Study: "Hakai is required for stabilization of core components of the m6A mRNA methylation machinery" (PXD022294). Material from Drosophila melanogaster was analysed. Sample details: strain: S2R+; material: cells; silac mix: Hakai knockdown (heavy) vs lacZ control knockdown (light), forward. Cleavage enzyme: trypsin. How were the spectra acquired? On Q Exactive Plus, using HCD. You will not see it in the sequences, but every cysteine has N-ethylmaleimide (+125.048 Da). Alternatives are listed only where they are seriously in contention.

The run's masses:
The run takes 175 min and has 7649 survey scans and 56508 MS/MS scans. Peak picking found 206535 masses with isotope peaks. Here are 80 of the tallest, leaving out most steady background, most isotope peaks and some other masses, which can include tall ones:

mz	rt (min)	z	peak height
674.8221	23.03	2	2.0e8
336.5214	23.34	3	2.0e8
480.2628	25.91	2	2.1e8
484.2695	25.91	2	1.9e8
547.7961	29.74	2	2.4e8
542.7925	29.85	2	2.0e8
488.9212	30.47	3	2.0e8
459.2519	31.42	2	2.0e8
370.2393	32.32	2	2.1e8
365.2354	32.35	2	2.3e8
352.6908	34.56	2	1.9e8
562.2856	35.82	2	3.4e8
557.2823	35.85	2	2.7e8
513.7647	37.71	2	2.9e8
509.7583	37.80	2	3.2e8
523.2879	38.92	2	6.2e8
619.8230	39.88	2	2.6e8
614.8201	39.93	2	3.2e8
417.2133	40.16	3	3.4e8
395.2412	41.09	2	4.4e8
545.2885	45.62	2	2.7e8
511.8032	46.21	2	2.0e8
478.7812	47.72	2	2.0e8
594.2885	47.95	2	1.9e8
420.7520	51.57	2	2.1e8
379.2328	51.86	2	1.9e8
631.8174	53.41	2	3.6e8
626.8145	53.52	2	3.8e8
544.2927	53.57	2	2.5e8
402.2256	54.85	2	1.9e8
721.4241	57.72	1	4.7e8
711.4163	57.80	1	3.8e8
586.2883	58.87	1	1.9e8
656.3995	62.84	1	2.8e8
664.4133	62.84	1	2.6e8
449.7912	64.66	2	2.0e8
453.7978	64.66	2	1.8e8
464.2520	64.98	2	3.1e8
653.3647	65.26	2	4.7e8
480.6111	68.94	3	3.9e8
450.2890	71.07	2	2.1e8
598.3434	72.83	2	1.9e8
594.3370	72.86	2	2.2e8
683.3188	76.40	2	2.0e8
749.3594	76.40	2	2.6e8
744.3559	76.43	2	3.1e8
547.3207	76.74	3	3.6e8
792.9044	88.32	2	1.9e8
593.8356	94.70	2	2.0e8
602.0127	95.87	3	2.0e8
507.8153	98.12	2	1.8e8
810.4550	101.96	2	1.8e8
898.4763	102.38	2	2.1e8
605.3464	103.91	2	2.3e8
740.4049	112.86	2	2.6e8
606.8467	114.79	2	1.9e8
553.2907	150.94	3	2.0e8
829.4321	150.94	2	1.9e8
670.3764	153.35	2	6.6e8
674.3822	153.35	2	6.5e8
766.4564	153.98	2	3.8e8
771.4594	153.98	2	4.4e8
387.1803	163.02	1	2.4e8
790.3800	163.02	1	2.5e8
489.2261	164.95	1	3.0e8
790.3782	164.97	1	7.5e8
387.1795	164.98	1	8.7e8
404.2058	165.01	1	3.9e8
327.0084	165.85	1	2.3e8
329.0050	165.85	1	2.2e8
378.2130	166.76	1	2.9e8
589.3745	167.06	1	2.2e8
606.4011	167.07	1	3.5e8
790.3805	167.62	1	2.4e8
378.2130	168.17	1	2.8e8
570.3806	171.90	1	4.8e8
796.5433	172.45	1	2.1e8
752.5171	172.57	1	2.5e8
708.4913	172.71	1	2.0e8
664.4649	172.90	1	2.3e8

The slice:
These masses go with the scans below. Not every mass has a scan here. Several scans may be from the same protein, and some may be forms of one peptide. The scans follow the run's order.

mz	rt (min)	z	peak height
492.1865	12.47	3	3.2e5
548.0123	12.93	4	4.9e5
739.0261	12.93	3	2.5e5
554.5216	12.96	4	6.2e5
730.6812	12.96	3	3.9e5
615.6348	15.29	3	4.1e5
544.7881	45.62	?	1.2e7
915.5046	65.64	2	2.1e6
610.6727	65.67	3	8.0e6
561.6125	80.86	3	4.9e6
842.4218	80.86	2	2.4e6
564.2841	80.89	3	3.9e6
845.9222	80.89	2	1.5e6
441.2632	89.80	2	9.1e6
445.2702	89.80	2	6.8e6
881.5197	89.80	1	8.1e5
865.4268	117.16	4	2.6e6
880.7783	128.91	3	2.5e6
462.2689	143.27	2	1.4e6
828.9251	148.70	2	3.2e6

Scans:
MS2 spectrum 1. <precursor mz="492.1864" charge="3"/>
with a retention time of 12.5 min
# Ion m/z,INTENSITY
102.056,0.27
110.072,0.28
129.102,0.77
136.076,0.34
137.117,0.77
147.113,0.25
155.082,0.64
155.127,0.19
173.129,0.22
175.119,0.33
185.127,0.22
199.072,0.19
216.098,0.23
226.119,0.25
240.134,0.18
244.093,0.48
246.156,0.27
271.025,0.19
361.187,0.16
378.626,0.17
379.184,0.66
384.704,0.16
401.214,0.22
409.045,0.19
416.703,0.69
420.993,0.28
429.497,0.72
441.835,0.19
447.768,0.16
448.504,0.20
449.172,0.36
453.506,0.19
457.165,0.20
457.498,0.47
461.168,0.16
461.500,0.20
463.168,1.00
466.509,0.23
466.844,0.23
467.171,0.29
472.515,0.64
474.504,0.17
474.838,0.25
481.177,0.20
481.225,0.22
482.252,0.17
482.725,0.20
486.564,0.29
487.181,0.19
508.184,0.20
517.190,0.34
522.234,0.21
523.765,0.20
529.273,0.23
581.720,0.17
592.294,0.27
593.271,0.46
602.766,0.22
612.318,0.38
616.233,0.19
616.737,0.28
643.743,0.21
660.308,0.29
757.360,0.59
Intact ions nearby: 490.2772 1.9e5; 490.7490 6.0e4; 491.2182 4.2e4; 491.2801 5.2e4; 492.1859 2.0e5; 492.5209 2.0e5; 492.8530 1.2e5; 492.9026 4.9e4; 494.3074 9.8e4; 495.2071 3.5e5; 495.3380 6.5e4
Peptide: unassigned

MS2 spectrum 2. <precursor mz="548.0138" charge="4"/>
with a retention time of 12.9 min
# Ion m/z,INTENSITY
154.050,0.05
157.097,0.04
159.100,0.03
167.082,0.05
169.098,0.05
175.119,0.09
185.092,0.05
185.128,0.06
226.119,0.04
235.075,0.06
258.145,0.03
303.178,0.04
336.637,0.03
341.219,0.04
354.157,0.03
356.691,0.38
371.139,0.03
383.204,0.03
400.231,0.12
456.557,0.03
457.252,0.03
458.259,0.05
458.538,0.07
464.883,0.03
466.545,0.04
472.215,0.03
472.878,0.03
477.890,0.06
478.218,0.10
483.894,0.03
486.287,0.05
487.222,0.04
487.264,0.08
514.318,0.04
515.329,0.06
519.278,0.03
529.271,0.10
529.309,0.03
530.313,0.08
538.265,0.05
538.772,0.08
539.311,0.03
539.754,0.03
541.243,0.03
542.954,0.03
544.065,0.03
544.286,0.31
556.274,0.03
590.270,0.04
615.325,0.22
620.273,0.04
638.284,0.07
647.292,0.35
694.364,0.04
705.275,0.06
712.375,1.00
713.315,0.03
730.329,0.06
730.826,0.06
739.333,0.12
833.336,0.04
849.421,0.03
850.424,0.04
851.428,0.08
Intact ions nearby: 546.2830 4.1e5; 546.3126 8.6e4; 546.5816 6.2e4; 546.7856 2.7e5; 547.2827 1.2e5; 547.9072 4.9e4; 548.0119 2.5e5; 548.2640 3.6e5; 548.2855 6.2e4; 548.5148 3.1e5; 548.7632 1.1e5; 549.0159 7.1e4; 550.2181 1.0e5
Peptide: SM[Oxidation]KQESSQEKNPSPAGSPQR
Match probability: 99%
Source protein: Proline dehydrogenase 1, mitochondrial (slgA, Q04499)
Identified fragments: 157.097 internal-PS-CO; 167.082 internal-PS-H2O; 169.098 internal-PA; 175.119 y1; 185.092 internal-PS; 226.119 internal-PQ; 235.075 b2; 258.145 internal-EK; 303.178 y2; 354.157 b6++; 356.691 y7++; 383.204 y3-NH3; 400.231 y3; 487.264 y4; 538.265 internal-PAGSPQ; 544.286 y5; 556.274 b5-CH4SO; 590.270 b10++; 615.325 y6; 620.273 b5; 638.284 b11-H2O++; 647.292 b11++; 694.364 y7-H2O; 712.375 y7; 730.329 b13-H2O++; 730.826 b13-NH3++; 739.333 b13++

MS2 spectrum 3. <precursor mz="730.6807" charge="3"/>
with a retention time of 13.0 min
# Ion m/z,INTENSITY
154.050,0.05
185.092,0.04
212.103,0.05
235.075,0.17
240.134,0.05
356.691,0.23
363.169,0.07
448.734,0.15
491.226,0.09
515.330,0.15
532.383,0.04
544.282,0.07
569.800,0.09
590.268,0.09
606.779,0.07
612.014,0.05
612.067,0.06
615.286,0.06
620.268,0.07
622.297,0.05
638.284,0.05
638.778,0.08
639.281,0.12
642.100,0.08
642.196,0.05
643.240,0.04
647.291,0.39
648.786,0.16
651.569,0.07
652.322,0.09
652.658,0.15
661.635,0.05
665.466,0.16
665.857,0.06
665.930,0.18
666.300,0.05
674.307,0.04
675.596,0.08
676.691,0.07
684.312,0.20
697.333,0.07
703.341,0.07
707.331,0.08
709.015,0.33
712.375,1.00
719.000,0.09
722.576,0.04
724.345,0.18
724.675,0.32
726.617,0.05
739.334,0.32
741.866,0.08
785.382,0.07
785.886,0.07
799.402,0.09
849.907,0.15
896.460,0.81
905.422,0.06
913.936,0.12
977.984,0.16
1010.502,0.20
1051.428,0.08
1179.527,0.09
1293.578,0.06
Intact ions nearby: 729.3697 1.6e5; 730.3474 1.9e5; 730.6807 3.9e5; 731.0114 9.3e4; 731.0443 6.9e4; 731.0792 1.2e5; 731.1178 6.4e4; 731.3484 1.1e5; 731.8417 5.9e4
Peptide: SM[Oxidation]KQESSQEKNPSPAGSPQR with an M+1 precursor
Match probability: 99%
Source protein: Proline dehydrogenase 1, mitochondrial (slgA, Q04499)
Identified fragments: 185.092 internal-PS; 212.103 internal-NP; 235.075 b2; 356.691 y7++; 363.169 b3; 448.734 y9++; 491.226 b4; 544.282 y5; 569.800 y11++; 590.268 b10++; 620.268 b5; 638.284 b11-H2O++; 638.778 b11-NH3++; 639.281 b11-NH3++ 13C; 647.291 b11++; 652.322 y18+++; 652.658 y18+++ 13C; 709.015 precursor-CH4SO+++; 712.375 y7; 724.345 precursor-H2O+++; 724.675 precursor-NH3+++; 739.334 b13++; 741.866 y14++; 785.382 y15++; 785.886 y15++ 13C; 799.402 y8; 849.907 y16++; 896.460 y9; 905.422 y17-NH3++; 913.936 y17++; 977.984 y18++; 1010.502 y10; 1051.428 b9; 1179.527 b10; 1293.578 b11

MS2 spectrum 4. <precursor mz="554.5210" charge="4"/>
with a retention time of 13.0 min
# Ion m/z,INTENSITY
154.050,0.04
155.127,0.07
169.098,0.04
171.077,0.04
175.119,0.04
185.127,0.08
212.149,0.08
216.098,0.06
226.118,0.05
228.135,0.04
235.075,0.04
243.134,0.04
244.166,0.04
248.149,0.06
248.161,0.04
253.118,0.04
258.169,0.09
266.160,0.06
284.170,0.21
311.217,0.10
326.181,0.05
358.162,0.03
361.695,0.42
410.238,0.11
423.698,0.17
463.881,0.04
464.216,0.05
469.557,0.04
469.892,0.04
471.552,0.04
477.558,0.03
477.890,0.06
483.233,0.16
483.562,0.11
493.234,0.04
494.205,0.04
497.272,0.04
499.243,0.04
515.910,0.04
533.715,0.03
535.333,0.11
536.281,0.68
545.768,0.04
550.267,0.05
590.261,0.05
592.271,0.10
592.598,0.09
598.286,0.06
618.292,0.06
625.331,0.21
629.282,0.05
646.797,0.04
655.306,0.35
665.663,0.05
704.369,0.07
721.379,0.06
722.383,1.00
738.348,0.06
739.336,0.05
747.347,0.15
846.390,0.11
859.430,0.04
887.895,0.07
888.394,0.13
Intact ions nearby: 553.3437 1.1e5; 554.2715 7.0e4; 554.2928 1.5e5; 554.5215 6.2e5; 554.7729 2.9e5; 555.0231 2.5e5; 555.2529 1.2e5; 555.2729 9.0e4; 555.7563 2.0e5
Peptide: SM[Oxidation]K[Label:13C(6)15N(2)]QESSQEK[Label:13C(6)15N(2)]NPSPAGSPQR[Label:13C(6)15N(4)]
Match probability: 99%
Source protein: Proline dehydrogenase 1, mitochondrial (slgA, Q04499)
Identified fragments: 169.098 internal-PA; 171.077 b2-CH4SO; 185.127 y1; 216.098 internal-SQ; 226.118 internal-PQ; 235.075 b2; 248.149 internal-EK[Label:13C(6)15N(2)]-H2O; 266.160 internal-EK[Label:13C(6)15N(2)]; 358.162 b6++; 361.695 y7++; 410.238 y3; 469.557 b12+++; 469.892 b12+++ 13C; 497.272 y4; 499.243 b4; 536.281 y5-H2O; 550.267 precursor-NH3++++; 598.286 b10++; 625.331 y6; 646.797 b11-NH3++; 655.306 b11++; 704.369 y7-H2O; 722.383 y7; 738.348 b13-H2O++; 747.347 b13++

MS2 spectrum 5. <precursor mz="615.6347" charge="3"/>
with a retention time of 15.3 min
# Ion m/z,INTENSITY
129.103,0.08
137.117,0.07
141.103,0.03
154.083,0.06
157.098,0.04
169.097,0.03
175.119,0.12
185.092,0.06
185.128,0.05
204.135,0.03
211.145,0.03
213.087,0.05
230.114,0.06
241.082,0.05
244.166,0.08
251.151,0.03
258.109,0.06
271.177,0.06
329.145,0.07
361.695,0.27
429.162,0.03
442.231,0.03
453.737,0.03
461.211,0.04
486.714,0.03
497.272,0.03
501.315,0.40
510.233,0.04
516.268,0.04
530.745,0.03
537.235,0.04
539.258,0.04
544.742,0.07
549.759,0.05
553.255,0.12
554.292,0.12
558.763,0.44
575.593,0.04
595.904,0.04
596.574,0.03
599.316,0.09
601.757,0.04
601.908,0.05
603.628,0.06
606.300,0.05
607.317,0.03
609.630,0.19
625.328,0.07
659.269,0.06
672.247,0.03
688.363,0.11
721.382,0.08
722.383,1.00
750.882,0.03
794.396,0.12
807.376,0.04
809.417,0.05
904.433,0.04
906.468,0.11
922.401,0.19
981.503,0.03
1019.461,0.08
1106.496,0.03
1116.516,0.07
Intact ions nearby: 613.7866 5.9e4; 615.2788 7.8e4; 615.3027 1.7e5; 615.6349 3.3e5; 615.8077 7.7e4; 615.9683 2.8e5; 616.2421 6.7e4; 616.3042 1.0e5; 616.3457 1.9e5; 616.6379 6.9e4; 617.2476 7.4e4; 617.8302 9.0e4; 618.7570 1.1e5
Relative to scan 4, this peptide measures about 370.17 Da lighter. Recurring here: scan 4's y1, y4, y6, y7 and y7++.
Peptide: QESSQEK[Label:13C(6)15N(2)]NPSPAGSPQR[Label:13C(6)15N(4)]
Match probability: 99%
Source protein: Proline dehydrogenase 1, mitochondrial (slgA, Q04499)
Identified fragments: 141.103 internal-PA-CO; 157.098 y2++; 169.097 internal-PA; 185.092 internal-PS; 185.128 y1; 230.114 a2; 241.082 b2-NH3; 258.109 b2; 361.695 y7++; 453.737 y9++; 461.211 b8-H2O++; 497.272 y4; 510.233 b9-NH3++; 553.255 b10-H2O++; 554.292 y5; 607.317 y6-H2O; 609.630 precursor-H2O+++; 625.328 y6; 672.247 b6-NH3; 722.383 y7; 750.882 y14++; 794.396 y15++; 807.376 b7-H2O; 809.417 y8; 906.468 y9; 922.401 b8-NH3; 1019.461 b9-NH3

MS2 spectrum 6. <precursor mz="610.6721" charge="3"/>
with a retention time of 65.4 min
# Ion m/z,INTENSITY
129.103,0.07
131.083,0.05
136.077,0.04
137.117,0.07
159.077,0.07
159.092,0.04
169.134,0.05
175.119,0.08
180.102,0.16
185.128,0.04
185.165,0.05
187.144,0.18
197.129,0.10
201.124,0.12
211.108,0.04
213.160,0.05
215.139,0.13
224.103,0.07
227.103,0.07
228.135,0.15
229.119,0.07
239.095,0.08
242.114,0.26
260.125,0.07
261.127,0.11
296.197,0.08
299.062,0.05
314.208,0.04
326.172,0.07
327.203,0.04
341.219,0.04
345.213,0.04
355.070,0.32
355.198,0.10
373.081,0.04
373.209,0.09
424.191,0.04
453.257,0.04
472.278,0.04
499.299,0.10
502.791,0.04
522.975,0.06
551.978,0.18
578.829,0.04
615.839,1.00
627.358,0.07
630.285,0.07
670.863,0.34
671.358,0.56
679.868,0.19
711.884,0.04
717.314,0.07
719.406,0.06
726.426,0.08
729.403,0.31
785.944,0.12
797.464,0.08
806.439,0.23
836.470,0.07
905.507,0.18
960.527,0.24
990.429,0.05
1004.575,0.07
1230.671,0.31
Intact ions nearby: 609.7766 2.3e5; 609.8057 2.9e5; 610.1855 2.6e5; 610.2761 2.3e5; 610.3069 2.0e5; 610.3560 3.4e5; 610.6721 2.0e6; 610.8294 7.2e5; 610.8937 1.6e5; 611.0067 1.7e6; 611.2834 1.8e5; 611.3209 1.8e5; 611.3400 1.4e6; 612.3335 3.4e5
Peptide: ASTLVQPEVVSSETVKR
Match probability: 99%
Source protein: Proline dehydrogenase 1, mitochondrial (slgA, Q04499)
Identified fragments: 131.083 a2; 159.077 b2; 175.119 y1; 185.165 internal-LV-CO; 187.144 internal-TL-CO; 197.129 internal-TL-H2O; 201.124 internal-TV; 211.108 internal-EV-H2O; 213.160 internal-LV; 215.139 internal-TL; 227.103 internal-PE; 228.135 internal-VQ; 229.119 internal-EV; 242.114 b3-H2O; 260.125 b3; 296.197 internal-TLV-H2O; 314.208 internal-TLV; 326.172 internal-PEV; 341.219 internal-LVQ; 345.213 a4; 355.198 b4-H2O; 373.209 b4; 453.257 y8++; 472.278 b5; 502.791 y9++; 615.839 y11++; 670.863 y12-H2O++; 671.358 y12-NH3++; 679.868 y12++; 719.406 y6; 729.403 y13++; 785.944 y14++; 806.439 y7; 836.470 y15++; 905.507 y8; 1004.575 y9; 1230.671 y11

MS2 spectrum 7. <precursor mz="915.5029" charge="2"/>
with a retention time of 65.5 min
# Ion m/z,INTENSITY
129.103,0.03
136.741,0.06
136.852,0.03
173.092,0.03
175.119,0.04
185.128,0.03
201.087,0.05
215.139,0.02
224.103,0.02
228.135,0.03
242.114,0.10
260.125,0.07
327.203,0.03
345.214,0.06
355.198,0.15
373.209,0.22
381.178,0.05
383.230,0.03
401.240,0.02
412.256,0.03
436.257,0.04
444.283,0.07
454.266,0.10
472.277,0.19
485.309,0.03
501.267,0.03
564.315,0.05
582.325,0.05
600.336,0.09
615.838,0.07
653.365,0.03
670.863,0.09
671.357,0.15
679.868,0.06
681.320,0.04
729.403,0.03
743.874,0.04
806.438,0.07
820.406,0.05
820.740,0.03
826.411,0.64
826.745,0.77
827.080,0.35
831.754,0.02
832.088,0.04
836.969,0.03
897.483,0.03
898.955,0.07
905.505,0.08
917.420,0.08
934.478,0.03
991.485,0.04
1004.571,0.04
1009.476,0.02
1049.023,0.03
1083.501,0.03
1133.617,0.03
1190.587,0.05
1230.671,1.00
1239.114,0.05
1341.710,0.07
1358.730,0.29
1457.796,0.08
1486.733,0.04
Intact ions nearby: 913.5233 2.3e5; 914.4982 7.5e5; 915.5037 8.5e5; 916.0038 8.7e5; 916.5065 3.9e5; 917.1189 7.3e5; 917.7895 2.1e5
The same neutral mass as scan 6, at another charge and at about the same time. Recurring here: that scan's y1, y7, y8, y9, y11, y11++, y12++ and y13++.
Peptide: ASTLVQPEVVSSETVKR
Match probability: 99%
Source protein: Proline dehydrogenase 1, mitochondrial (slgA, Q04499)
Identified fragments: 175.119 y1; 215.139 internal-TL; 228.135 internal-VQ; 242.114 b3-H2O; 260.125 b3; 345.214 a4; 355.198 b4-H2O; 373.209 b4; 401.240 internal-STLV; 444.283 a5; 454.266 b5-H2O; 472.277 b5; 582.325 b6-H2O; 600.336 b6; 615.838 y11++; 670.863 y12-H2O++; 671.357 y12-NH3++; 679.868 y12++; 729.403 y13++; 806.438 y7; 905.505 y8; 1004.571 y9; 1133.617 y10; 1230.671 y11; 1341.710 y12-NH3; 1358.730 y12; 1457.796 y13

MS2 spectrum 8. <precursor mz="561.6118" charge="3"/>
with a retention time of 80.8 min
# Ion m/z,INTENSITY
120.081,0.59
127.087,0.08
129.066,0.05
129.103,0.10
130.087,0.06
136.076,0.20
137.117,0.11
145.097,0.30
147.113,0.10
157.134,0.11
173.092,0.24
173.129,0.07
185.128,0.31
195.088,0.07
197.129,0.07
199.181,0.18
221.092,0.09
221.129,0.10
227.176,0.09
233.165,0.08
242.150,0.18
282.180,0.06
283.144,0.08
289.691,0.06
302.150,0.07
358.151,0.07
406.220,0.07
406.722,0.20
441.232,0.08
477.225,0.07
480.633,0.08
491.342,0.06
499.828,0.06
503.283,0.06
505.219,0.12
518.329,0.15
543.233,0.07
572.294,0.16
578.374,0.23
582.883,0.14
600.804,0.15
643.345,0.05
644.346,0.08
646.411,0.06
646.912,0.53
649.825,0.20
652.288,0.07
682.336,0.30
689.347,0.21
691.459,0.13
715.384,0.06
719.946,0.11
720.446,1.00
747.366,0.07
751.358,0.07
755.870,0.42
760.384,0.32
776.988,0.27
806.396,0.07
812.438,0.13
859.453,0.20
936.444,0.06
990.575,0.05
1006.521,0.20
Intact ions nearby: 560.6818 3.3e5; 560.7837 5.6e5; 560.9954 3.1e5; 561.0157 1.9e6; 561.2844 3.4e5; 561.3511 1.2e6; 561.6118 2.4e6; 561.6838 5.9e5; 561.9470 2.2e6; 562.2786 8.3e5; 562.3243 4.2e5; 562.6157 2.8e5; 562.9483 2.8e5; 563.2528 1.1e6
Peptide: ATFYGHFVAGEDQIK
Match probability: 99%
Source protein: a variant or close relative of Proline dehydrogenase 1, mitochondrial (slgA, Q04499)
Identified fragments: 120.081 imm. F; 129.103 y1-H2O; 130.087 y1-NH3; 136.076 imm. Y; 145.097 a2; 147.113 y1; 173.092 b2; 302.150 b3-H2O; 358.151 internal-YGH; 503.283 y4; 505.219 internal-FYGH; 572.294 y10++; 600.804 y11++; 682.336 y12++; 689.347 y6; 755.870 y13++; 760.384 y7; 806.396 y14++; 859.453 y8; 1006.521 y9

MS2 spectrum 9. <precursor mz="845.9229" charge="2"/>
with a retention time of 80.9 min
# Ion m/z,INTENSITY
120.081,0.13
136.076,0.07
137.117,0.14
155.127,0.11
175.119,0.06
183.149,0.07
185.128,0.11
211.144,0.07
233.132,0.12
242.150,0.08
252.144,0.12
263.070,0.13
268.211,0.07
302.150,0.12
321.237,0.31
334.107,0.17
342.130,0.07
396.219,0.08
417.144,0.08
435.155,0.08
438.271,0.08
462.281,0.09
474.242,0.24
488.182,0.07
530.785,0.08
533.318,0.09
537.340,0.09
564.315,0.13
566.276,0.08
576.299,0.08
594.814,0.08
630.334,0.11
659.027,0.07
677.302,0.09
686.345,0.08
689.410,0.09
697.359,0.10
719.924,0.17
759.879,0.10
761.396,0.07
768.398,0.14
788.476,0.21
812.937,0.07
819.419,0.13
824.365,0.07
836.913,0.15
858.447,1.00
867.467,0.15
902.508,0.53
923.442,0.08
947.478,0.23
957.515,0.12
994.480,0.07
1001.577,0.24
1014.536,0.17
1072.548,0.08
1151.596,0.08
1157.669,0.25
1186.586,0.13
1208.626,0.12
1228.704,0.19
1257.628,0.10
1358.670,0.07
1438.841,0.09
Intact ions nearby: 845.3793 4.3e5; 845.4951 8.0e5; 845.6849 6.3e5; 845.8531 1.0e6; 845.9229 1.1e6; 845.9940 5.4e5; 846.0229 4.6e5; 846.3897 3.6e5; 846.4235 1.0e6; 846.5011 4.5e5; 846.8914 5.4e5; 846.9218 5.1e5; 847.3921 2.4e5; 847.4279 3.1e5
Compared with scan 8, the neutral mass is about 8.02 Da heavier. Moved by the same mass: scan 8's y1 to 155.127, y6 to 697.359, y7 to 768.398, y8 to 867.467, y9 to 1014.536.
Peptide: ATFYGHFVAGEDQIK[Label:13C(6)15N(2)]
Match probability: 99%
Source protein: a variant or close relative of Proline dehydrogenase 1, mitochondrial (slgA, Q04499)
Identified fragments: 120.081 imm. F; 136.076 imm. Y; 137.117 y1-H2O; 155.127 y1; 268.211 y2; 302.150 b3-H2O; 576.299 y10++; 677.302 b6; 686.345 y12++; 697.359 y6; 759.879 y13++; 768.398 y7; 836.913 precursor-H2O++; 867.467 y8; 923.442 b8; 994.480 b9; 1014.536 y9; 1151.596 y10; 1208.626 y11

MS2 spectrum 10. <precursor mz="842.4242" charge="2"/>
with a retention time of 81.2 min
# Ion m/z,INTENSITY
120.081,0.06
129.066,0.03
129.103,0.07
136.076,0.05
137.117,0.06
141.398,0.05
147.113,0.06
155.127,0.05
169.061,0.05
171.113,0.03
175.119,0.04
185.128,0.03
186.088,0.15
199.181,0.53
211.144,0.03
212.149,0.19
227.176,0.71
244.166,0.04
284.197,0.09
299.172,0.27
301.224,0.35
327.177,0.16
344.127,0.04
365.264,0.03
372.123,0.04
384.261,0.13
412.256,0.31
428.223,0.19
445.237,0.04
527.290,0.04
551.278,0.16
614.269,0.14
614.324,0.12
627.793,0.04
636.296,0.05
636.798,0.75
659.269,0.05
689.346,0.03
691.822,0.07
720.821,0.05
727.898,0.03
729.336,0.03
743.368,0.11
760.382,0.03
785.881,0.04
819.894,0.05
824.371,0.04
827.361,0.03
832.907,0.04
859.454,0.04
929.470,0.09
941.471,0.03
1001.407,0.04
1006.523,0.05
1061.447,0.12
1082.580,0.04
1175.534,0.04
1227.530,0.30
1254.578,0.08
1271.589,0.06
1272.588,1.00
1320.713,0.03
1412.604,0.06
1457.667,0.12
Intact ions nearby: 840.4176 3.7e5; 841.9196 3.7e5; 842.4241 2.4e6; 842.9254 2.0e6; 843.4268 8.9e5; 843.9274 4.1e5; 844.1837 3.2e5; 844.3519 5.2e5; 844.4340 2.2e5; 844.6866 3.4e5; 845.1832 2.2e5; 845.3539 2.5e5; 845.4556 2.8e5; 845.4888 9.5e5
Peptide: ATFYGHFVAGEDQIK with an M+1 precursor
Match probability: 30%
Source protein: a variant or close relative of Proline dehydrogenase 1, mitochondrial (slgA, Q04499), if the peptide is right
Identified fragments: 120.081 imm. F; 129.103 y1-H2O; 136.076 imm. Y; 147.113 y1; 689.346 y6; 760.382 y7; 824.371 b7; 832.907 precursor-H2O++; 859.454 y8; 1006.523 y9

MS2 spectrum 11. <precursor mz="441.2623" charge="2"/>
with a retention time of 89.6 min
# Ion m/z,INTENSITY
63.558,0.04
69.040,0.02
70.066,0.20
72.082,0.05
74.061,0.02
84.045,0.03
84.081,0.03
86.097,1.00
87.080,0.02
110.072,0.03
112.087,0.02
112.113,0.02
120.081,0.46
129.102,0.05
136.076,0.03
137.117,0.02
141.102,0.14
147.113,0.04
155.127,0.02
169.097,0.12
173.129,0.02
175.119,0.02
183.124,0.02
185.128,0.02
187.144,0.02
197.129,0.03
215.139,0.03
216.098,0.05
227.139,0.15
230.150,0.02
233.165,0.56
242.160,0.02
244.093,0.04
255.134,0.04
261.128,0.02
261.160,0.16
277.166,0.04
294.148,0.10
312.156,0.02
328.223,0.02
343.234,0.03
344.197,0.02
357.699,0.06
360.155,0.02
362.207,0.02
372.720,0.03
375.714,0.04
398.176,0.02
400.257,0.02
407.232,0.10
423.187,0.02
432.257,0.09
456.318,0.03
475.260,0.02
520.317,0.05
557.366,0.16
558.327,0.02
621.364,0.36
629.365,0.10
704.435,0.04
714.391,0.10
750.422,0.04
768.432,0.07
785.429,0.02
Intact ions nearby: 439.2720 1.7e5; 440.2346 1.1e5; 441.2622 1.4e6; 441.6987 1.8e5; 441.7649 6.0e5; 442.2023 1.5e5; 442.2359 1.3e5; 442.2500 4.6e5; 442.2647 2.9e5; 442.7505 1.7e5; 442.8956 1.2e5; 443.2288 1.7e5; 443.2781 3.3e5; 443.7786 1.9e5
Peptide: LFTLLM[Oxidation]K
Match probability: 99%
Source protein: a variant or close relative of Proline dehydrogenase 1, mitochondrial (slgA, Q04499)
Identified fragments: 74.061 imm. T; 84.081 imm. K-NH3; 86.097 imm. L/I; 120.081 imm. F; 129.102 y1-H2O; 147.113 y1; 187.144 internal-TL-CO; 197.129 internal-TL-H2O; 215.139 internal-TL; 230.150 y2-CH4SO; 233.165 a2; 261.128 internal-LM[Oxidation]; 261.160 b2; 294.148 y2; 328.223 internal-TLL; 343.234 y3-CH4SO; 344.197 b3-H2O; 362.207 b3; 375.714 y6-H2O++; 407.232 y3; 432.257 precursor-H2O++; 456.318 y4-CH4SO; 475.260 internal-TLLM[Oxidation]; 520.317 y4; 557.366 y5-CH4SO; 621.364 y5; 704.435 y6-CH4SO; 750.422 y6-H2O; 768.432 y6

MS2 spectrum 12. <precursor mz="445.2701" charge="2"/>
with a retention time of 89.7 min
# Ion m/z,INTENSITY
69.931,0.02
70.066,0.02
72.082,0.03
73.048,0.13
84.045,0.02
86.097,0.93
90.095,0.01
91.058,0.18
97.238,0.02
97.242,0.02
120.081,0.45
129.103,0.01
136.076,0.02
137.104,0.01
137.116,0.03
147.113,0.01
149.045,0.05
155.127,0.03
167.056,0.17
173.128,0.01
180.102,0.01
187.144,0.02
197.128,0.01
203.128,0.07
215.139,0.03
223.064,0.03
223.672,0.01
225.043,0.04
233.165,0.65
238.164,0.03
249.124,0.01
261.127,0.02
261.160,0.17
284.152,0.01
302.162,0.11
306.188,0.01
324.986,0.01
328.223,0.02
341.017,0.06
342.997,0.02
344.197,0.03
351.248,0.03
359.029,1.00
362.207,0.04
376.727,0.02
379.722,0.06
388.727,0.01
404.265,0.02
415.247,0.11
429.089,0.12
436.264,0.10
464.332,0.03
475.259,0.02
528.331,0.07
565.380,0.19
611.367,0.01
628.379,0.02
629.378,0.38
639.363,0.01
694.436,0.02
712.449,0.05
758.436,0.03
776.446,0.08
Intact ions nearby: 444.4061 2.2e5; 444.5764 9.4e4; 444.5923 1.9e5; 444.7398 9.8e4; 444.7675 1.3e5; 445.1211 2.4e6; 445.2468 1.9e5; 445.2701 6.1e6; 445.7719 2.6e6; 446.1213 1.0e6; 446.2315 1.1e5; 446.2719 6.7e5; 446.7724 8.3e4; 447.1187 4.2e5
Compared with scan 11, this peptide measures about 8.02 Da heavier. Recurring here: scan 11's b2 and b3. Shifted by that mass: that scan's y1 to 155.127, y2 to 302.162, y3 to 415.247, y4 to 528.331, y5 to 629.378.
Peptide: LFTLLM[Oxidation]K[Label:13C(6)15N(2)]
Match probability: 99%
Source protein: a variant or close relative of Proline dehydrogenase 1, mitochondrial (slgA, Q04499)
Identified fragments: 86.097 imm. L/I; 120.081 imm. F; 137.116 y1-H2O; 155.127 y1; 187.144 internal-TL-CO; 197.128 internal-TL-H2O; 215.139 internal-TL; 233.165 a2; 238.164 y2-CH4SO; 249.124 internal-FT; 261.127 internal-LM[Oxidation]; 261.160 b2; 284.152 y2-H2O; 302.162 y2; 306.188 y5-H2O++; 328.223 internal-TLL; 344.197 b3-H2O; 351.248 y3-CH4SO; 362.207 b3; 379.722 y6-H2O++; 388.727 y6++; 415.247 y3; 436.264 precursor-H2O++; 464.332 y4-CH4SO; 475.259 internal-TLLM[Oxidation]; 528.331 y4; 565.380 y5-CH4SO; 611.367 y5-H2O; 629.378 y5; 712.449 y6-CH4SO; 758.436 y6-H2O; 776.446 y6

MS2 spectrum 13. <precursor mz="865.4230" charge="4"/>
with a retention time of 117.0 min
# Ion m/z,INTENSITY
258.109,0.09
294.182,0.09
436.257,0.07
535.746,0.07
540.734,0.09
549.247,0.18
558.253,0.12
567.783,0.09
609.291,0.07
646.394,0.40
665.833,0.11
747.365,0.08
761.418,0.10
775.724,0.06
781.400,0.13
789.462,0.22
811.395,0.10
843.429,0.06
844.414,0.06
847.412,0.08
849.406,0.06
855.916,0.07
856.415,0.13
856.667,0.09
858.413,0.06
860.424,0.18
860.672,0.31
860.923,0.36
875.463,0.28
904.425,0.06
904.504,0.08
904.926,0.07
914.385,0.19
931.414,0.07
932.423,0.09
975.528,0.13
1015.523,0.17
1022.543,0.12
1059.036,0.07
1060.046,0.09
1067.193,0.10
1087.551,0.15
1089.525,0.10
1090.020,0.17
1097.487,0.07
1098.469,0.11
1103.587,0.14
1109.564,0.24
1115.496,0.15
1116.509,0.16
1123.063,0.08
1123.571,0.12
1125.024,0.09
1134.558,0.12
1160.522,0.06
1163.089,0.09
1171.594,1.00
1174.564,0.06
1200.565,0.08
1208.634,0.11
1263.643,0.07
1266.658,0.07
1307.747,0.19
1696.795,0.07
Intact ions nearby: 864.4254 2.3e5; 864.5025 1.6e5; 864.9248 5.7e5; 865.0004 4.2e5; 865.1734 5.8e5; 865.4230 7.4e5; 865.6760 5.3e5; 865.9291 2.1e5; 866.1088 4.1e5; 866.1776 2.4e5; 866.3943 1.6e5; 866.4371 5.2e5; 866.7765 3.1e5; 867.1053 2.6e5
Peptide: QESSQEKNPSPAGSPQRDPLDVSFNDPIAAFK with an M+2 precursor
Match probability: 99%
Source protein: Proline dehydrogenase 1, mitochondrial (slgA, Q04499)
Identified fragments: 258.109 b2; 294.182 y2; 436.257 y4; 549.247 b10-H2O++; 558.253 b10++; 646.394 y6; 761.418 y7; 781.400 y22+++; 860.424 precursor-H2O++++; 860.672 precursor-NH3++++; 860.923 precursor-NH3++++ 13C; 875.463 y8; 904.926 b17++; 914.385 b8-NH3; 931.414 b8; 932.423 b8 13C; 1015.523 y18++; 1022.543 y9; 1059.036 y19++; 1067.193 y30+++; 1087.551 y20++; 1097.487 b10-H2O; 1098.469 b10-NH3; 1109.564 y10; 1115.496 b10; 1116.509 b21-NH3++; 1123.063 y21++; 1123.571 y21++ 13C; 1125.024 b21++; 1163.089 y22-NH3++; 1171.594 y22++; 1174.564 b22++; 1208.634 y11; 1263.643 y24++

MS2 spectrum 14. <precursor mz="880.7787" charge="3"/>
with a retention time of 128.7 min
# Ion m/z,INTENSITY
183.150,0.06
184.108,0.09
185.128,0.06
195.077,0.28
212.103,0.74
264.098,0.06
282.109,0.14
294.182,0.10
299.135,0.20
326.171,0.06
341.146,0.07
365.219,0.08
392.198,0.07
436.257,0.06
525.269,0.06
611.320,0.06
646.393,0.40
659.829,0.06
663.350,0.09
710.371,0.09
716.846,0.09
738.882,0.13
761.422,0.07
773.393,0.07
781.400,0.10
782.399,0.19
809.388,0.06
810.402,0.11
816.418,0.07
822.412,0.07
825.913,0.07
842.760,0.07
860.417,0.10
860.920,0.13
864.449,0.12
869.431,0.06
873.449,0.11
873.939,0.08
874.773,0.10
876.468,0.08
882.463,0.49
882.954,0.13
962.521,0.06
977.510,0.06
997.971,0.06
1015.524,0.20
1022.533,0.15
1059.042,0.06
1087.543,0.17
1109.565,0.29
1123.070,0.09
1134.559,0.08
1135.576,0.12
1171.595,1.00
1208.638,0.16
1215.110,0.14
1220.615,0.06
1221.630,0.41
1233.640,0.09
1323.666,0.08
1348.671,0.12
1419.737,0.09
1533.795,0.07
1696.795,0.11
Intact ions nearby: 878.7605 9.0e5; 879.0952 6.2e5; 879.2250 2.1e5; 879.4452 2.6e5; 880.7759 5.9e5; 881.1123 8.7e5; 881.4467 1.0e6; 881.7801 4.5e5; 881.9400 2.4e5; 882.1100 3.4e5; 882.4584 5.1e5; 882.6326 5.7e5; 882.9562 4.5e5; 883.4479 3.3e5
Peptide: NPSPAGSPQRDPLDVSFNDPIAAFK
Match probability: 99%
Source protein: Proline dehydrogenase 1, mitochondrial (slgA, Q04499)
Identified fragments: 184.108 a2; 185.128 internal-IA; 195.077 b2-NH3; 212.103 b2; 282.109 b3-NH3; 294.182 y2; 299.135 b3; 326.171 internal-DPL; 365.219 y3; 436.257 y4; 646.393 y6; 716.846 b14++; 761.422 y7; 781.400 y22+++; 842.760 y24+++; 874.773 precursor-H2O+++; 997.971 b19++; 1015.524 y18++; 1022.533 y9; 1059.042 y19++; 1087.543 y20++; 1109.565 y10; 1123.070 y21++; 1171.595 y22++; 1208.638 y11; 1215.110 y23++; 1323.666 y12; 1533.795 y14

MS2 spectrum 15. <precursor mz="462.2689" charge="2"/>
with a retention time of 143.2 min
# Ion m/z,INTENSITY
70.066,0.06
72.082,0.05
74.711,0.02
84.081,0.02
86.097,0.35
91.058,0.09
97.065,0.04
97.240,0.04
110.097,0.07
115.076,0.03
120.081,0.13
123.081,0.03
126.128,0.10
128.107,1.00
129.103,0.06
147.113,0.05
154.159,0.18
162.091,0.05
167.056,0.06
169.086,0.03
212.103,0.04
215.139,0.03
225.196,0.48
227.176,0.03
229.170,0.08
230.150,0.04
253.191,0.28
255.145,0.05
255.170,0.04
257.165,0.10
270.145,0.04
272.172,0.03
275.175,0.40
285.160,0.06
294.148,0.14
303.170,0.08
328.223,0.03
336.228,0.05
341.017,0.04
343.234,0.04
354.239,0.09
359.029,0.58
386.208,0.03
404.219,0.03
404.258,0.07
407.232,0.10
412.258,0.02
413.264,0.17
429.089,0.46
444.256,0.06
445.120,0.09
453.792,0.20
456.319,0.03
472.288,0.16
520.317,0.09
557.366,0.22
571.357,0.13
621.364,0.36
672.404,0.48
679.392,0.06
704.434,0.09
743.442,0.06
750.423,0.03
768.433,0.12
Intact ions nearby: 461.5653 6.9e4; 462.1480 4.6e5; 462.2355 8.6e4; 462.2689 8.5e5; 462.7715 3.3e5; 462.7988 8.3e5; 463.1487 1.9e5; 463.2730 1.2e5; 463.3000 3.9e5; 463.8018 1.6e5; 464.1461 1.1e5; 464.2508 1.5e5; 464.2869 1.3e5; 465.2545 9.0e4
Against scan 11, the neutral mass is about 42.01 Da heavier. Recurring here: scan 11's y1, y2, y3, y4, y5 and y6. Shifted by that mass: that scan's b2 to 303.170, b3 to 404.219.
Peptide: [Acetyl]-LFTLLM[Oxidation]K
Match probability: 85%
Source protein: a variant or close relative of Proline dehydrogenase 1, mitochondrial (slgA, Q04499)
Identified fragments: 84.081 imm. K-NH3; 86.097 imm. L/I; 120.081 imm. F; 128.107 a1; 129.103 y1-H2O; 147.113 y1; 230.150 y2-CH4SO; 275.175 a2; 285.160 b2-H2O; 294.148 y2; 303.170 b2; 328.223 internal-TLL; 343.234 y3-CH4SO; 386.208 b3-H2O; 404.219 b3; 407.232 y3; 456.319 y4-CH4SO; 520.317 y4; 557.366 y5-CH4SO; 621.364 y5; 704.434 y6-CH4SO; 750.423 y6-H2O; 768.433 y6

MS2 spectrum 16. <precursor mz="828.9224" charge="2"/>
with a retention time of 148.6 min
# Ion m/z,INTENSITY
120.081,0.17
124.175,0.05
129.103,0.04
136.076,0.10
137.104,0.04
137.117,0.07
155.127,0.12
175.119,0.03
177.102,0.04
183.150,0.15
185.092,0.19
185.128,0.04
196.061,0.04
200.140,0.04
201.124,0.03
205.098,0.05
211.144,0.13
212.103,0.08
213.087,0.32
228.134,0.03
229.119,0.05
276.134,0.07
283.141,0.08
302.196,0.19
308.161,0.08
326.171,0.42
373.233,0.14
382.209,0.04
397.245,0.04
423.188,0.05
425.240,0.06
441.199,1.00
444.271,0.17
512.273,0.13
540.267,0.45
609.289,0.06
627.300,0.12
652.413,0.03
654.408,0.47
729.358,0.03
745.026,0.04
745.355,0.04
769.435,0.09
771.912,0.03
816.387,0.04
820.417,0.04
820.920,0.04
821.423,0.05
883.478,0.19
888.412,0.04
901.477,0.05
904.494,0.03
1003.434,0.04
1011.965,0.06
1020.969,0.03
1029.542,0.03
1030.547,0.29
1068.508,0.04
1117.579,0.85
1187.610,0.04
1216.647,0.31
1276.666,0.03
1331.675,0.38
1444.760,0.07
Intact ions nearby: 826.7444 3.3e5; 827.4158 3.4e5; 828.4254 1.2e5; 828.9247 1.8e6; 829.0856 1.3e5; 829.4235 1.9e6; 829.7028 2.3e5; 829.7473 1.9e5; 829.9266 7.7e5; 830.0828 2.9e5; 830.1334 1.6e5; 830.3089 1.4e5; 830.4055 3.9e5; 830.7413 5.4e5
Peptide: DPLDVSFNDPIAAFK[Label:13C(6)15N(2)]
Match probability: 99%
Source protein: Proline dehydrogenase 1, mitochondrial (slgA, Q04499)
Identified fragments: 120.081 imm. F; 137.117 y1-H2O; 155.127 y1; 183.150 internal-PL-CO; 185.092 a2; 185.128 internal-IA; 201.124 internal-LD-CO; 211.144 internal-PL; 213.087 b2; 229.119 internal-LD; 302.196 y2; 308.161 b3-H2O; 326.171 b3; 373.233 y3; 423.188 b4-H2O; 425.240 internal-PLDV; 441.199 b4; 444.271 y4; 512.273 a5; 540.267 b5; 609.289 b6-H2O; 627.300 b6; 654.408 y6; 769.435 y7; 820.417 precursor-NH3++; 820.920 precursor-NH3++ 13C; 821.423 precursor-NH3++ 13C2; 883.478 y8; 888.412 b8; 1003.434 b9; 1030.547 y9; 1117.579 y10; 1216.647 y11; 1331.675 y12; 1444.760 y13

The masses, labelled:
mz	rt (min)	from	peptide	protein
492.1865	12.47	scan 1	unknown	-
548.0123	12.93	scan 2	SM[Oxidation]KQESSQEKNPSPAGSPQR	slgA
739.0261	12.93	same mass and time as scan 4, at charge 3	SM[Oxidation]K[Label:13C(6)15N(2)]QESSQEK[Label:13C(6)15N(2)]NPSPAGSPQR[Label:13C(6)15N(4)]	slgA
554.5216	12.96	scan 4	SM[Oxidation]K[Label:13C(6)15N(2)]QESSQEK[Label:13C(6)15N(2)]NPSPAGSPQR[Label:13C(6)15N(4)]	slgA
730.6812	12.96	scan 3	SM[Oxidation]KQESSQEKNPSPAGSPQR with an M+1 precursor	slgA
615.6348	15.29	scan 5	QESSQEK[Label:13C(6)15N(2)]NPSPAGSPQR[Label:13C(6)15N(4)]	slgA
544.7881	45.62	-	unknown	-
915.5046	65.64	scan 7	ASTLVQPEVVSSETVKR	slgA
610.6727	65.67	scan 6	ASTLVQPEVVSSETVKR	slgA
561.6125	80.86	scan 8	ATFYGHFVAGEDQIK	a variant or close relative of slgA
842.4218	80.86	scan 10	ATFYGHFVAGEDQIK with an M+1 precursor (only a guess)	a variant or close relative of slgA, if the peptide is right
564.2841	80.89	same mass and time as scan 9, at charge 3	ATFYGHFVAGEDQIK[Label:13C(6)15N(2)]	a variant or close relative of slgA
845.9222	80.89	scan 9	ATFYGHFVAGEDQIK[Label:13C(6)15N(2)]	a variant or close relative of slgA
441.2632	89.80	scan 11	LFTLLM[Oxidation]K	a variant or close relative of slgA
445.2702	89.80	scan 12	LFTLLM[Oxidation]K[Label:13C(6)15N(2)]	a variant or close relative of slgA
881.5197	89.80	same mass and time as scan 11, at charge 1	LFTLLM[Oxidation]K	a variant or close relative of slgA
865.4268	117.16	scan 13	QESSQEKNPSPAGSPQRDPLDVSFNDPIAAFK with an M+2 precursor	slgA
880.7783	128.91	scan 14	NPSPAGSPQRDPLDVSFNDPIAAFK	slgA
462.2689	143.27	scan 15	[Acetyl]-LFTLLM[Oxidation]K	a variant or close relative of slgA
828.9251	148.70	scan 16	DPLDVSFNDPIAAFK[Label:13C(6)15N(2)]	slgA

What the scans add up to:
- Scans 2, 3, 4, 5, 6, 7, 8, 9, 11, 12, 13, 14, 15 and 16: 8 peptides of Proline dehydrogenase 1, mitochondrial (slgA, Q04499) or of its close relatives. Scan 10 may belong here too.